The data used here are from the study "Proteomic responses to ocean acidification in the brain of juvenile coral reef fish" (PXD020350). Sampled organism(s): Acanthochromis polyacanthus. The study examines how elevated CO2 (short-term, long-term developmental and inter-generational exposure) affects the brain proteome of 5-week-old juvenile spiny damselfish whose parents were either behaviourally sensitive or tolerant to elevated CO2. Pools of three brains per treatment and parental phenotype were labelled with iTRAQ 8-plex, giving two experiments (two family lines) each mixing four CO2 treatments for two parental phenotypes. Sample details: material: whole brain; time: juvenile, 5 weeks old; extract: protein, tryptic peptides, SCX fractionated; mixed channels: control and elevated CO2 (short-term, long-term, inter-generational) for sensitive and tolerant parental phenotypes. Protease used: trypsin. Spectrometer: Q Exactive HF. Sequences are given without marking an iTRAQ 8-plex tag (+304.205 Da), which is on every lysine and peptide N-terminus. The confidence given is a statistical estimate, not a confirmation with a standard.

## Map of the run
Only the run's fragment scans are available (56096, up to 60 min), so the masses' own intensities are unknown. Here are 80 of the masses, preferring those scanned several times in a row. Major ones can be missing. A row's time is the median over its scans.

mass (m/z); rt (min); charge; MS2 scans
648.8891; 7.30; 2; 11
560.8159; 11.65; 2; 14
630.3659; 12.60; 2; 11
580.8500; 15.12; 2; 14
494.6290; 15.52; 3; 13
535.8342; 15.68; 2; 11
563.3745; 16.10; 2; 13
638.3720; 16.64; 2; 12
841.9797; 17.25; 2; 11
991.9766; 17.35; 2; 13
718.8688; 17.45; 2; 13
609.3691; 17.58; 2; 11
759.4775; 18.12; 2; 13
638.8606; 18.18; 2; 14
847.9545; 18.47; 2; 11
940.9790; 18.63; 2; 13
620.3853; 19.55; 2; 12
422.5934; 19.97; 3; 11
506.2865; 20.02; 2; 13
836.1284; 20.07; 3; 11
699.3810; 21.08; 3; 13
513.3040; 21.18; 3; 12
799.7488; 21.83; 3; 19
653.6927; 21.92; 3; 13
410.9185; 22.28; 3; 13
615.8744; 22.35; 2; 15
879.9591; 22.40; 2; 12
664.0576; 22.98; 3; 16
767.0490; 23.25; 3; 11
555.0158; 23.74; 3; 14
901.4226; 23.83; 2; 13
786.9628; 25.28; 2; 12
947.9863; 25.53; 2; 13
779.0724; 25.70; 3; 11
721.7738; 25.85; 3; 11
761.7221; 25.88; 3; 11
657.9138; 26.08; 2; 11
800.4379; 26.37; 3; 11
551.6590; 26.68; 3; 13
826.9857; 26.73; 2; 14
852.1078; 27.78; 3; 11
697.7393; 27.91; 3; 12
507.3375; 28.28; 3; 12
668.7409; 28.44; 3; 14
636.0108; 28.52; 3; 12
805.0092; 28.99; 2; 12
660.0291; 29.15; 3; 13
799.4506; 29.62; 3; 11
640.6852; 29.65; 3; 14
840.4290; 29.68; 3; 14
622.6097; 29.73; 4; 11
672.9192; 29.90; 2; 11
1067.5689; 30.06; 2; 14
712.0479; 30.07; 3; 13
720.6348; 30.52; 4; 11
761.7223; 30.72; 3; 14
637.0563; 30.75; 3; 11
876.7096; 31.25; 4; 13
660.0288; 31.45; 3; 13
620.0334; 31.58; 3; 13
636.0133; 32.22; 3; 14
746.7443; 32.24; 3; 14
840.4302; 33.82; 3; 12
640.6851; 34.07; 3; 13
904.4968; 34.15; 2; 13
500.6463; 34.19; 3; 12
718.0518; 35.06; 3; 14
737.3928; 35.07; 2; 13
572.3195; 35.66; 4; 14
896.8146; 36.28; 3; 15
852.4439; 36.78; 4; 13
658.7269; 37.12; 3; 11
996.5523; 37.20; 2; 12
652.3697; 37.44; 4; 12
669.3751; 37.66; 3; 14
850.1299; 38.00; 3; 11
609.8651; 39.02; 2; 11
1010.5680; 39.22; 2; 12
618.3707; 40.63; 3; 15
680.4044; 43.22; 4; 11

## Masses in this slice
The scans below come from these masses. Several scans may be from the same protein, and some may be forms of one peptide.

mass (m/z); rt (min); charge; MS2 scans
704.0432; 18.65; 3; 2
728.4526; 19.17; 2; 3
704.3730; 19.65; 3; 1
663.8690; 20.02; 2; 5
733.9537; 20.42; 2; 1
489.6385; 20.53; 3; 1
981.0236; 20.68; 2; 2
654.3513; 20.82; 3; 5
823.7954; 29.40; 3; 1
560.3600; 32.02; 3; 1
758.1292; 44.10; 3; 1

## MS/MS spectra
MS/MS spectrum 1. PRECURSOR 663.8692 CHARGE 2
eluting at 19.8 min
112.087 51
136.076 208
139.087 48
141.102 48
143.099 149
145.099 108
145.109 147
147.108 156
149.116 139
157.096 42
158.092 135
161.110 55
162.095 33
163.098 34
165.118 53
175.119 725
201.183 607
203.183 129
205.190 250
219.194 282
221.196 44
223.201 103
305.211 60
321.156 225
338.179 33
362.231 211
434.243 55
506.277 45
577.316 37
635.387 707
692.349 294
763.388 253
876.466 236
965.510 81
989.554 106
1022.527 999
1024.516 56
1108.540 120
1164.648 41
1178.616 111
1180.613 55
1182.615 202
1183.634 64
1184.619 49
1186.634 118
Ranked matches:
1. GGSADALLYR	99%
Protein: Cytochrome c oxidase subunit 7A2, mitochondrial (A0A3Q1ECS7)
Explained peaks: 112.087 [imm(R-NH3)] | 136.076 [imm(Y)] | 158.092 [y1-NH3] | 175.119 [y1] | 305.211 [intact tag] | 321.156 [y2-NH3] | 338.179 [y2] | 362.231 [b1] | 434.243 [y3-NH3] | 577.316 [b4] | 635.387 [y5] | 692.349 [b5] | 763.388 [b6] | 876.466 [b7] | 965.510 [y9] | 989.554 [b8]

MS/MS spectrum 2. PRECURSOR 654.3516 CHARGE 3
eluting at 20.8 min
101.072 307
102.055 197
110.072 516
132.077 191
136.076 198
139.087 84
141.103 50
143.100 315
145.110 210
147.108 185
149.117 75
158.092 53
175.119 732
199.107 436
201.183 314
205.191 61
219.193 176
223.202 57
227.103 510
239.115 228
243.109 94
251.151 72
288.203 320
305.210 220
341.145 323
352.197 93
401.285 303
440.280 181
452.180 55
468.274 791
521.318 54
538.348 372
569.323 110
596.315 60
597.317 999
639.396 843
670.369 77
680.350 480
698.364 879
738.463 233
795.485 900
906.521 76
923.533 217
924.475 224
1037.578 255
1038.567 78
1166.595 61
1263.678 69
Ranked matches:
1. YETPENQGVTHLLR	99%
Protein: Ubiquinol-cytochrome c reductase core protein 2b (A0A3Q1GZ43)
Explained peaks: 101.072 [imm(Q)] | 102.055 [imm(E)] | 110.072 [imm(H)] | 136.076 [imm(Y)] | 158.092 [y1-NH3] | 175.119 [y1] | 199.107 [TP internal] | 227.103 [PE internal] | 239.115 [TH internal] | 243.109 [NQ internal] | 251.151 [HL internal] | 288.203 [y2] | 305.210 [intact tag] | 341.145 [PEN internal] | 352.197 [THL internal] | 401.285 [y3] | 440.280 [a1] | 468.274 [b1] | 521.318 [y4-NH3] | 538.348 [y4] | 569.323 [a2] | 597.317 [b2] | 639.396 [y5] | 670.369 [a3] | 680.350 [b3-H2O] | 698.364 [b3] | 738.463 [y6] | 795.485 [y7] | 906.521 [y8-NH3] | 923.533 [y8] | 924.475 [b5] | 1037.578 [y9] | 1263.678 [y11]

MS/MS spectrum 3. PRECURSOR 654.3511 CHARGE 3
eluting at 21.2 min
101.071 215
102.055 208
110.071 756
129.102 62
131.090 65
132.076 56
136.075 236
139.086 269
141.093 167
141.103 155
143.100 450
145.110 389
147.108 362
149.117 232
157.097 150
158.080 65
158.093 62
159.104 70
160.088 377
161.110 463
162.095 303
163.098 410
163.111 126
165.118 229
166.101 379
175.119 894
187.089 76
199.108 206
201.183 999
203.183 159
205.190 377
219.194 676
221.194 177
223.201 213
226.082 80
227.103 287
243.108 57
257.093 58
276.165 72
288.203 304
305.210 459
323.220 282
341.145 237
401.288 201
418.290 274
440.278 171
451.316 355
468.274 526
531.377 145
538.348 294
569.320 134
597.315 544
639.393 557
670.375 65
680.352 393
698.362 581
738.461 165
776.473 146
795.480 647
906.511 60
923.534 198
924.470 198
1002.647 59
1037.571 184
The same precursor as scan 2 and at about the same time. Recurring here: that scan's y2, y3, y4, y5, y6, y7, y8 and y9.
Ranked matches:
1. YETPENQGVTHLLR	99%
Protein: Ubiquinol-cytochrome c reductase core protein 2b (A0A3Q1GZ43)
Explained peaks: 101.071 [imm(Q)] | 102.055 [imm(E)] | 110.071 [imm(H)] | 129.102 [GV-CO internal] | 136.075 [imm(Y)] | 157.097 [GV internal] | 158.093 [y1-NH3] | 175.119 [y1] | 199.108 [TP internal] | 227.103 [PE internal] | 243.108 [NQ internal] | 288.203 [y2] | 305.210 [intact tag] | 341.145 [PEN internal] | 401.288 [y3] | 440.278 [a1] | 468.274 [b1] | 538.348 [y4] | 569.320 [a2] | 597.315 [b2] | 639.393 [y5] | 670.375 [a3] | 680.352 [b3-H2O] | 698.362 [b3] | 738.461 [y6] | 795.480 [y7] | 906.511 [y8-NH3] | 923.534 [y8] | 924.470 [b5] | 1037.571 [y9]

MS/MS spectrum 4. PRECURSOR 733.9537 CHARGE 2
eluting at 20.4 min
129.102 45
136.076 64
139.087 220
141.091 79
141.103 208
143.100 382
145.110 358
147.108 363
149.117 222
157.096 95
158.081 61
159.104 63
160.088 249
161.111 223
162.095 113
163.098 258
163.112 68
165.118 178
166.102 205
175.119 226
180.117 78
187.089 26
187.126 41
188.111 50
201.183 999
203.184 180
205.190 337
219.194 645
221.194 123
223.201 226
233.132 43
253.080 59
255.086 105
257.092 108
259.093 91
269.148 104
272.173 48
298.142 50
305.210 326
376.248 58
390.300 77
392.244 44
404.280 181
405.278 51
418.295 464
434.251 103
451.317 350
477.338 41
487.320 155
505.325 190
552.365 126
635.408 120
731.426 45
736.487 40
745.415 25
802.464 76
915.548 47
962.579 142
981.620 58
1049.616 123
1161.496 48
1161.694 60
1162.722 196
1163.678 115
Ranked matches:
1. LSPEAITK	99%
Protein: RNA transcription, translation and transport factor protein (A0A3Q1EN13)
Explained peaks: 305.210 [intact tag] | 390.300 [a1] | 418.295 [b1] | 451.317 [y1] | 477.338 [a2] | 487.320 [b2-H2O] | 505.325 [b2] | 552.365 [y2] | 731.426 [b4] | 736.487 [y4] | 802.464 [b5] | 915.548 [b6] | 962.579 [y6] | 1049.616 [y7]

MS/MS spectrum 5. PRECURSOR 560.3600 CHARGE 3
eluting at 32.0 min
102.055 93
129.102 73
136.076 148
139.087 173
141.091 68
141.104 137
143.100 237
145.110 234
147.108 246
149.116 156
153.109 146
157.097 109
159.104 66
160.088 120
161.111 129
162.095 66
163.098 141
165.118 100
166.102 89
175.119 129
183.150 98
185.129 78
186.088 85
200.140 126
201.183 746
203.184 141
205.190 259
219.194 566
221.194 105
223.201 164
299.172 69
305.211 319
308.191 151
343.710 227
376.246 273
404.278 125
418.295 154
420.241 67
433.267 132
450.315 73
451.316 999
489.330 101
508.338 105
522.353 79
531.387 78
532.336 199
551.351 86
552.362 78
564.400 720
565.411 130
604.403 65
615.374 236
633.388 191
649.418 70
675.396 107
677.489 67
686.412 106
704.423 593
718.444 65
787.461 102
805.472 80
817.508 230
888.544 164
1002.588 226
Ranked matches:
1. AGVTALANILK	99%
Protein: RNA transcription, translation and transport factor protein (A0A3Q1EN13)
Explained peaks: 299.172 [LAN internal] | 305.211 [intact tag] | 376.246 [b1] | 433.267 [b2] | 451.316 [y1] | 532.336 [b3] | 564.400 [y2] | 615.374 [b4-H2O] | 633.388 [b4] | 677.489 [y3] | 686.412 [b5-H2O] | 704.423 [b5] | 817.508 [b6] | 888.544 [b7] | 1002.588 [b8]

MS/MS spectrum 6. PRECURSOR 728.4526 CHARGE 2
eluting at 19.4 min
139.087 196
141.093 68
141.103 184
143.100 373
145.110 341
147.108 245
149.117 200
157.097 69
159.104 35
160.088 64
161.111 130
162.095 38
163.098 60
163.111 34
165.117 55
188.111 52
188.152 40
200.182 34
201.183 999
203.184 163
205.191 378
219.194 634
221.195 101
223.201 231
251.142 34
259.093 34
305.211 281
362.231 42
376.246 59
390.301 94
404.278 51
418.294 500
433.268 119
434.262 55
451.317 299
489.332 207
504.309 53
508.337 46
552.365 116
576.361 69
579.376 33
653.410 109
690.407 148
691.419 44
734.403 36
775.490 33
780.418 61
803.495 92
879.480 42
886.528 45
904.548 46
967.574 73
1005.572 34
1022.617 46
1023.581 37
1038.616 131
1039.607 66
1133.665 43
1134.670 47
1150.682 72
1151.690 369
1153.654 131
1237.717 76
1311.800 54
Ranked matches:
1. LASNLTTK	99%
Protein: Ubiquinol-cytochrome c reductase core protein 2b (A0A3Q1GZ43)
Explained peaks: 305.211 [intact tag] | 390.301 [a1] | 418.294 [b1] | 451.317 [y1] | 489.332 [b2] | 552.365 [y2] | 576.361 [b3] | 653.410 [y3] | 690.407 [b4] | 775.490 [a5] | 803.495 [b5] | 886.528 [b6-H2O] | 904.548 [b6] | 967.574 [y6] | 1005.572 [b7] | 1038.616 [y7]
Probable second peptide in the scan: GAAFEVAGK [z=2] - 433.268 [b2] | 504.309 [b3] | 508.337 [y2] | 579.376 [y3] | 780.418 [b5] | 879.480 [b6]

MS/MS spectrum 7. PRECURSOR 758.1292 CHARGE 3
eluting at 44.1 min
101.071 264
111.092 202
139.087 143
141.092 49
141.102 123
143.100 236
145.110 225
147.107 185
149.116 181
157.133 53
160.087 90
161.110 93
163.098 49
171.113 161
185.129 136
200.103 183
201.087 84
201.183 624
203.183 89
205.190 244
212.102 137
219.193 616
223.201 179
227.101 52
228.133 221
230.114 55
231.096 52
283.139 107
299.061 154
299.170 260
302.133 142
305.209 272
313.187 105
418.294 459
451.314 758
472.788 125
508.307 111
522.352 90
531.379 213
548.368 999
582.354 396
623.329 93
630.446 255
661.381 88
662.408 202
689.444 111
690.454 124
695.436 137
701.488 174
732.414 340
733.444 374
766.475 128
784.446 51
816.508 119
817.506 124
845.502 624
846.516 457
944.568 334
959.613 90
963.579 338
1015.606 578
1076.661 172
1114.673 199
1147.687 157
Ranked matches:
1. INEAIVAVQAIIANPK	99%
Protein: RNA transcription, translation and transport factor protein (A0A3Q1EN13)
Explained peaks: 101.071 [imm(Q)] | 283.139 [ANP internal] | 299.170 [AVQ internal] | 305.209 [intact tag] | 313.187 [QAI internal] | 418.294 [b1] | 451.314 [y1] | 548.368 [y2] | 661.381 [b3] | 662.408 [y3] | 732.414 [b4] | 733.444 [y4] | 817.506 [a5] | 845.502 [b5] | 944.568 [b6] | 959.613 [y6] | 1015.606 [b7] | 1114.673 [b8]

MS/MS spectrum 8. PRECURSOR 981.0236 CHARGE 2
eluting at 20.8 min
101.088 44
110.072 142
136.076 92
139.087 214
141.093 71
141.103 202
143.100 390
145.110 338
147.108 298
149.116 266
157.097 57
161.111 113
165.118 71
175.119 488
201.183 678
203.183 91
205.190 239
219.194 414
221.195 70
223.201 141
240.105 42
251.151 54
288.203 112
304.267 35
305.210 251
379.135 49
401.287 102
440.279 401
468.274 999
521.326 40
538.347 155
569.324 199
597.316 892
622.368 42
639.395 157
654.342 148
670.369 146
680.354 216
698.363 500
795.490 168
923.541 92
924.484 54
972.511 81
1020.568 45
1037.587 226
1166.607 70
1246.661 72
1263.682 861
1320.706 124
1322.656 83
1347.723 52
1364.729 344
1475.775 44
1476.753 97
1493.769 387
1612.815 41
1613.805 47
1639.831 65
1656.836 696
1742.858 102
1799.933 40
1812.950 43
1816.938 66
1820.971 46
The same neutral mass as scan 2, at another charge and at about the same time. Shared peaks include that scan's y2, y3, y4, y5, y7, y8, y9 and y11.
Ranked matches:
1. YETPENQGVTHLLR	99%
Protein: Ubiquinol-cytochrome c reductase core protein 2b (A0A3Q1GZ43)
Explained peaks: 110.072 [imm(H)] | 136.076 [imm(Y)] | 157.097 [GV internal] | 175.119 [y1] | 251.151 [HL internal] | 288.203 [y2] | 305.210 [intact tag] | 401.287 [y3] | 440.279 [a1] | 468.274 [b1] | 538.347 [y4] | 569.324 [a2] | 597.316 [b2] | 622.368 [y5-NH3] | 639.395 [y5] | 670.369 [a3] | 680.354 [b3-H2O] | 698.363 [b3] | 795.490 [y7] | 923.541 [y8] | 972.511 [precursor-NH3++] | 1020.568 [y9-NH3] | 1037.587 [y9] | 1246.661 [y11-NH3] | 1263.682 [y11] | 1322.656 [b9] | 1364.729 [y12] | 1475.775 [y13-H2O] | 1476.753 [y13-NH3] | 1493.769 [y13]

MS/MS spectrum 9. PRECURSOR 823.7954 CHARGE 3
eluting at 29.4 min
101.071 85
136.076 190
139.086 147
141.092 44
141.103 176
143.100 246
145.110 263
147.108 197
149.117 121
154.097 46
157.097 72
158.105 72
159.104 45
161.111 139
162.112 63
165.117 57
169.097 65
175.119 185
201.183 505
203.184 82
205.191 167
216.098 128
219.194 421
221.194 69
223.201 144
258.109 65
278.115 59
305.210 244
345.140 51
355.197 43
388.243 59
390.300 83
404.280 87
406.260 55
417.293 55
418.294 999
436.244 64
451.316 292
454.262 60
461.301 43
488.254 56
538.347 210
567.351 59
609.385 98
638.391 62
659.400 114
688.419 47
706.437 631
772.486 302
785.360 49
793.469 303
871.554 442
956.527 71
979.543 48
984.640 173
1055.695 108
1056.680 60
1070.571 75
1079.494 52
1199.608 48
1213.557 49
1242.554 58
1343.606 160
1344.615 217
Ranked matches:
1. LPSGLVIASQENYSPASK	99%
Protein: Ubiquinol-cytochrome c reductase core protein 2b (A0A3Q1GZ43)
Explained peaks: 101.071 [imm(Q)] | 136.076 [imm(Y)] | 141.103 [PA-CO internal] | 169.097 [PA internal] | 216.098 [SQ internal] | 258.109 [QE internal] | 305.210 [intact tag] | 345.140 [SQE internal] | 355.197 [PSGL internal] | 390.300 [a1] | 418.294 [b1] | 451.316 [y1] | 454.262 [PSGLV internal] | 538.347 [y2] | 567.351 [PSGLVI internal] | 609.385 [y3] | 659.400 [b4] | 688.419 [y4-H2O] | 706.437 [y4] | 772.486 [b5] | 793.469 [y5] | 871.554 [b6] | 956.527 [y6] | 984.640 [b7] | 1070.571 [y7] | 1199.608 [y8]

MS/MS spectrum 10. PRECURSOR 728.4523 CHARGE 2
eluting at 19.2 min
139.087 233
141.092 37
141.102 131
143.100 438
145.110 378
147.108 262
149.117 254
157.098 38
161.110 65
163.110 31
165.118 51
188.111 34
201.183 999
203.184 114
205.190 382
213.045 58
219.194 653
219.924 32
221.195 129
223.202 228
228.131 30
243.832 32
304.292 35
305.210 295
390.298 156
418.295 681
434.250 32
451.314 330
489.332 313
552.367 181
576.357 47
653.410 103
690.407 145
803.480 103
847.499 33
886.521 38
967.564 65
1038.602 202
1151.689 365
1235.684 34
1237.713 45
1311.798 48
Same precursor as scan 6 and at about the same time. Shared peaks include scan 6's b3, b4, b5, y1, y2, y3, y6 and y7.
Ranked matches:
1. LASNLTTK	99%
Protein: Ubiquinol-cytochrome c reductase core protein 2b (A0A3Q1GZ43)
Explained peaks: 305.210 [intact tag] | 390.298 [a1] | 418.295 [b1] | 451.314 [y1] | 489.332 [b2] | 552.367 [y2] | 576.357 [b3] | 653.410 [y3] | 690.407 [b4] | 803.480 [b5] | 886.521 [b6-H2O] | 967.564 [y6] | 1038.602 [y7]

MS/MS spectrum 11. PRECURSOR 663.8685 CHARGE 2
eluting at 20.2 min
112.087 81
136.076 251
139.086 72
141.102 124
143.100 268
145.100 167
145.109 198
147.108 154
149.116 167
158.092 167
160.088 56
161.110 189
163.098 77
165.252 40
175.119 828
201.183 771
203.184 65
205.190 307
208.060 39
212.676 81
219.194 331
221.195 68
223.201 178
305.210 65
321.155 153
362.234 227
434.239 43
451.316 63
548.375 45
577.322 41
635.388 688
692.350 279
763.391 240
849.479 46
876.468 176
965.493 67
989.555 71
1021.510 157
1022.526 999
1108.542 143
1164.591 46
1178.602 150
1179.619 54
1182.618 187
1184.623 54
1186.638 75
Same precursor as scan 1 and at about the same time. Shared peaks include scan 1's b4, b5, b6, b7, b8, y1, y5 and y9.
Ranked matches:
1. GGSADALLYR	99%
Protein: Cytochrome c oxidase subunit 7A2, mitochondrial (A0A3Q1ECS7)
Explained peaks: 112.087 [imm(R-NH3)] | 136.076 [imm(Y)] | 158.092 [y1-NH3] | 175.119 [y1] | 305.210 [intact tag] | 321.155 [y2-NH3] | 362.234 [b1] | 434.239 [y3-NH3] | 577.322 [b4] | 635.388 [y5] | 692.350 [b5] | 763.391 [b6] | 876.468 [b7] | 965.493 [y9] | 989.555 [b8]

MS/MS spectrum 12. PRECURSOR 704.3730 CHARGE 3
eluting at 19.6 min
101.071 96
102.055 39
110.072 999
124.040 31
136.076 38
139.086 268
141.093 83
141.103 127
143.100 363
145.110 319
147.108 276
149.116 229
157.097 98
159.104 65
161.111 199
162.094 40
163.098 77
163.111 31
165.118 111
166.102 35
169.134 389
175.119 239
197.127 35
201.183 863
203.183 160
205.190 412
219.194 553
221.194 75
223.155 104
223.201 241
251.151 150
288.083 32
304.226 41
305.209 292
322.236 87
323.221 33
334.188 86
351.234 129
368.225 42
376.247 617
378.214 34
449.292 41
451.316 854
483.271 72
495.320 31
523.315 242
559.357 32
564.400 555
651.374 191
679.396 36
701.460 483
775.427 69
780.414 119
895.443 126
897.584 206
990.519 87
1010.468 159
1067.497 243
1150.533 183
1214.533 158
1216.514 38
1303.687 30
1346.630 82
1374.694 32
Ranked matches:
1. AFQEDN[Deamidated]GM[Oxidation]PVHLK	99%
Protein: Cytochrome c oxidase subunit 7A2, mitochondrial (A0A3Q1ECS7)
Explained peaks: 101.071 [imm(Q)] | 102.055 [imm(E)] | 110.072 [imm(H)] | 169.134 [PV-CO internal] | 197.127 [PV internal] | 223.155 [HL-CO internal] | 251.151 [HL internal] | 288.083 [DN[Deamidated]G internal] | 305.209 [intact tag] | 334.188 [PVH internal] | 351.234 [y3++] | 376.247 [b1] | 449.292 [y5++] | 451.316 [y1] | 495.320 [a2] | 523.315 [b2] | 564.400 [y2] | 651.374 [b3] | 701.460 [y3] | 780.414 [b4] | 895.443 [b5] | 897.584 [y5] | 1010.468 [b6] | 1067.497 [b7] | 1150.533 [b8-CH4SO] | 1214.533 [b8]

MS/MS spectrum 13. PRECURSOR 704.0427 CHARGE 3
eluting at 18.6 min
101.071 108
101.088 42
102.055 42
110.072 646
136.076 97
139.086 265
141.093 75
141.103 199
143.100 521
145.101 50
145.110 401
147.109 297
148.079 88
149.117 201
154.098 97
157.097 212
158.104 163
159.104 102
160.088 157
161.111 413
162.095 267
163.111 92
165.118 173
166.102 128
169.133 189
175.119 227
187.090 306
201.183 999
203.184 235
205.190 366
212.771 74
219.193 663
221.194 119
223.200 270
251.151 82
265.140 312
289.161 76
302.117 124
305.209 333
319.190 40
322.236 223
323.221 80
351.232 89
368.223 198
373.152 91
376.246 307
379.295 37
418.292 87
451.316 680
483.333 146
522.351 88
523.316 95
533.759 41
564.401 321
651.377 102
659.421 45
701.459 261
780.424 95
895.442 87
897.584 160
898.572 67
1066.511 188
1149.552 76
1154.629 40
Compared with scan 12, the neutral mass is about 0.99 Da lighter. Shared peaks include scan 12's b3, b4, b5, y1, y2, y3, y3++ and y5. Moved by the same mass: scan 12's b7 to 1066.511.
Ranked matches:
1. AFQEDNGM[Oxidation]PVHLK	99%
Protein: Cytochrome c oxidase subunit 7A2, mitochondrial (A0A3Q1ECS7)
Explained peaks: 101.071 [imm(Q)] | 102.055 [imm(E)] | 110.072 [imm(H)] | 302.117 [GM[Oxidation]P internal] | 305.209 [intact tag] | 351.232 [y3++] | 376.246 [b1] | 451.316 [y1] | 523.316 [b2] | 564.401 [y2] | 651.377 [b3] | 701.459 [y3] | 780.424 [b4] | 895.442 [b5] | 897.584 [y5] | 1066.511 [b7]

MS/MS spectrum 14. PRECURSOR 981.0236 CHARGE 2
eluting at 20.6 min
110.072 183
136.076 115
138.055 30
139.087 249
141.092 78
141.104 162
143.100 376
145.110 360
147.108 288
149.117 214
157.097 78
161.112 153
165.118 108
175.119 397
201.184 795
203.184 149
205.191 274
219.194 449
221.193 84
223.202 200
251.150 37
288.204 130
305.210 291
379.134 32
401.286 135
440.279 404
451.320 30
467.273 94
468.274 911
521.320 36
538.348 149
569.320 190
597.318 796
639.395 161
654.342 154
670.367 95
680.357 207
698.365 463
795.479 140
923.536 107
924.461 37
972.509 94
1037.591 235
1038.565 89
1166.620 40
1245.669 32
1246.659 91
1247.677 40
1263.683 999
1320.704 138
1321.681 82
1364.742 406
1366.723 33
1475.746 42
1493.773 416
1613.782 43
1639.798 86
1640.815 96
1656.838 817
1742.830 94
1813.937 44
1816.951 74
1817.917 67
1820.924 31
The same precursor as scan 8 and at about the same time. Shared peaks include scan 8's y4, y5, y7, y8, y9, y11, y12 and y13.
Ranked matches:
1. YETPENQGVTHLLR	99%
Protein: Ubiquinol-cytochrome c reductase core protein 2b (A0A3Q1GZ43)
Explained peaks: 110.072 [imm(H)] | 136.076 [imm(Y)] | 157.097 [GV internal] | 175.119 [y1] | 251.150 [HL internal] | 288.204 [y2] | 305.210 [intact tag] | 401.286 [y3] | 440.279 [a1] | 468.274 [b1] | 521.320 [y4-NH3] | 538.348 [y4] | 569.320 [a2] | 597.318 [b2] | 639.395 [y5] | 670.367 [a3] | 680.357 [b3-H2O] | 698.365 [b3] | 795.479 [y7] | 923.536 [y8] | 924.461 [b5] | 972.509 [precursor-NH3++] | 1037.591 [y9] | 1166.620 [y10] | 1245.669 [y11-H2O] | 1246.659 [y11-NH3] | 1263.683 [y11] | 1364.742 [y12] | 1475.746 [y13-H2O] | 1493.773 [y13] | 1656.838 [b12-NH3]

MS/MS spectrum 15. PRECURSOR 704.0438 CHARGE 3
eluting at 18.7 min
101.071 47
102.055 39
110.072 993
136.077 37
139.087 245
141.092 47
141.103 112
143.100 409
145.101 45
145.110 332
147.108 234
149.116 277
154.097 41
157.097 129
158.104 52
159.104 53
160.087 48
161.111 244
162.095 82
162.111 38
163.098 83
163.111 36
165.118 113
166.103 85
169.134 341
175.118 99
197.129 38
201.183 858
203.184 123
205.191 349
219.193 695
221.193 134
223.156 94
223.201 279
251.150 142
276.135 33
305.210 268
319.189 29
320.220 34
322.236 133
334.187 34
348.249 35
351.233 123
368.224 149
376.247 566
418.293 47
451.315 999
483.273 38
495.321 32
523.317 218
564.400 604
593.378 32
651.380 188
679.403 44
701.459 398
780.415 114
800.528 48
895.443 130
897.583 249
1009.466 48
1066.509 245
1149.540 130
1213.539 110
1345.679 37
Same precursor as scan 13 and at about the same time. Recurring here: scan 13's b4, b5, b7, y1, y2, y3, y3++ and y5.
Ranked matches:
1. AFQEDNGM[Oxidation]PVHLK	99%
Protein: Cytochrome c oxidase subunit 7A2, mitochondrial (A0A3Q1ECS7)
Explained peaks: 101.071 [imm(Q)] | 102.055 [imm(E)] | 110.072 [imm(H)] | 169.134 [PV-CO internal] | 197.129 [PV internal] | 223.156 [HL-CO internal] | 251.150 [HL internal] | 276.135 [FQ internal] | 305.210 [intact tag] | 334.187 [PVH internal] | 348.249 [a1] | 351.233 [y3++] | 376.247 [b1] | 451.315 [y1] | 495.321 [a2] | 523.317 [b2] | 564.400 [y2] | 651.380 [b3] | 701.459 [y3] | 780.415 [b4] | 800.528 [y4] | 895.443 [b5] | 897.583 [y5] | 1066.509 [b7] | 1149.540 [b8-CH4SO] | 1213.539 [b8]

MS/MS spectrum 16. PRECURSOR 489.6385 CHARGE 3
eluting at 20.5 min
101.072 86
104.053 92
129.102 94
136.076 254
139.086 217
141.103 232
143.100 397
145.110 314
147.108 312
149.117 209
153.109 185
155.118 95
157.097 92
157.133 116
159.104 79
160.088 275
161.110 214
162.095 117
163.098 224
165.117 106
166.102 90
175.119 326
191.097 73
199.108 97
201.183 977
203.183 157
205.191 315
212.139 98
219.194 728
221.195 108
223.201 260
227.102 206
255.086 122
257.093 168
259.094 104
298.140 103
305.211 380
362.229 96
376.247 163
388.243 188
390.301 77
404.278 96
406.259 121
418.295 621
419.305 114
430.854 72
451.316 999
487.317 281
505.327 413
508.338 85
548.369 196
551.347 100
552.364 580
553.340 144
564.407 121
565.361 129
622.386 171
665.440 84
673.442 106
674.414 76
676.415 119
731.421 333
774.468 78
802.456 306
Same neutral mass as scan 4, in a different charge state and at about the same time. Recurring here: that scan's b1, b2, b4, b5, y1 and y2.
Ranked matches:
1. LSPEAITK	99%
Protein: RNA transcription, translation and transport factor protein (A0A3Q1EN13)
Explained peaks: 298.140 [PEA internal] | 305.211 [intact tag] | 390.301 [a1] | 418.295 [b1] | 451.316 [y1] | 487.317 [b2-H2O] | 505.327 [b2] | 552.364 [y2] | 731.421 [b4] | 774.468 [a5] | 802.456 [b5]

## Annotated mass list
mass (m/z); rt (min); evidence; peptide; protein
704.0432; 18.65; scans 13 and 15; AFQEDNGM[Oxidation]PVHLK; Cytochrome c oxidase subunit 7A2, mitochondrial (A0A3Q1ECS7)
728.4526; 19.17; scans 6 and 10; LASNLTTK; Ubiquinol-cytochrome c reductase core protein 2b (A0A3Q1GZ43)
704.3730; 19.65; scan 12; AFQEDN[Deamidated]GM[Oxidation]PVHLK; Cytochrome c oxidase subunit 7A2, mitochondrial (A0A3Q1ECS7)
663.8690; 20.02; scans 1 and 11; GGSADALLYR; Cytochrome c oxidase subunit 7A2, mitochondrial (A0A3Q1ECS7)
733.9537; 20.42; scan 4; LSPEAITK; RNA transcription, translation and transport factor protein (A0A3Q1EN13)
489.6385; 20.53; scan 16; LSPEAITK; RNA transcription, translation and transport factor protein (A0A3Q1EN13)
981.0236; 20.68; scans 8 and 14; YETPENQGVTHLLR; Ubiquinol-cytochrome c reductase core protein 2b (A0A3Q1GZ43)
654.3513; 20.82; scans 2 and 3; YETPENQGVTHLLR; Ubiquinol-cytochrome c reductase core protein 2b (A0A3Q1GZ43)
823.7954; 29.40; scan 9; LPSGLVIASQENYSPASK; Ubiquinol-cytochrome c reductase core protein 2b (A0A3Q1GZ43)
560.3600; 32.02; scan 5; AGVTALANILK; RNA transcription, translation and transport factor protein (A0A3Q1EN13)
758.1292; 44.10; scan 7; INEAIVAVQAIIANPK; RNA transcription, translation and transport factor protein (A0A3Q1EN13)

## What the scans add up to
- Scans 1, 11, 12, 13 and 15: 2 peptides of Cytochrome c oxidase subunit 7A2, mitochondrial (A0A3Q1ECS7). These scans cover residues 34-56 of its 109 residues.
- Scans 2, 3, 6, 8, 9, 10 and 14: 3 peptides of Ubiquinol-cytochrome c reductase core protein 2b (A0A3Q1GZ43). These scans cover residues 38-55 and 66-87 of its 447 residues.
- Scans 4, 5, 7 and 16: 3 peptides of RNA transcription, translation and transport factor protein (A0A3Q1EN13). These scans cover residues 130-140, 162-169 and 217-232 of its 242 residues.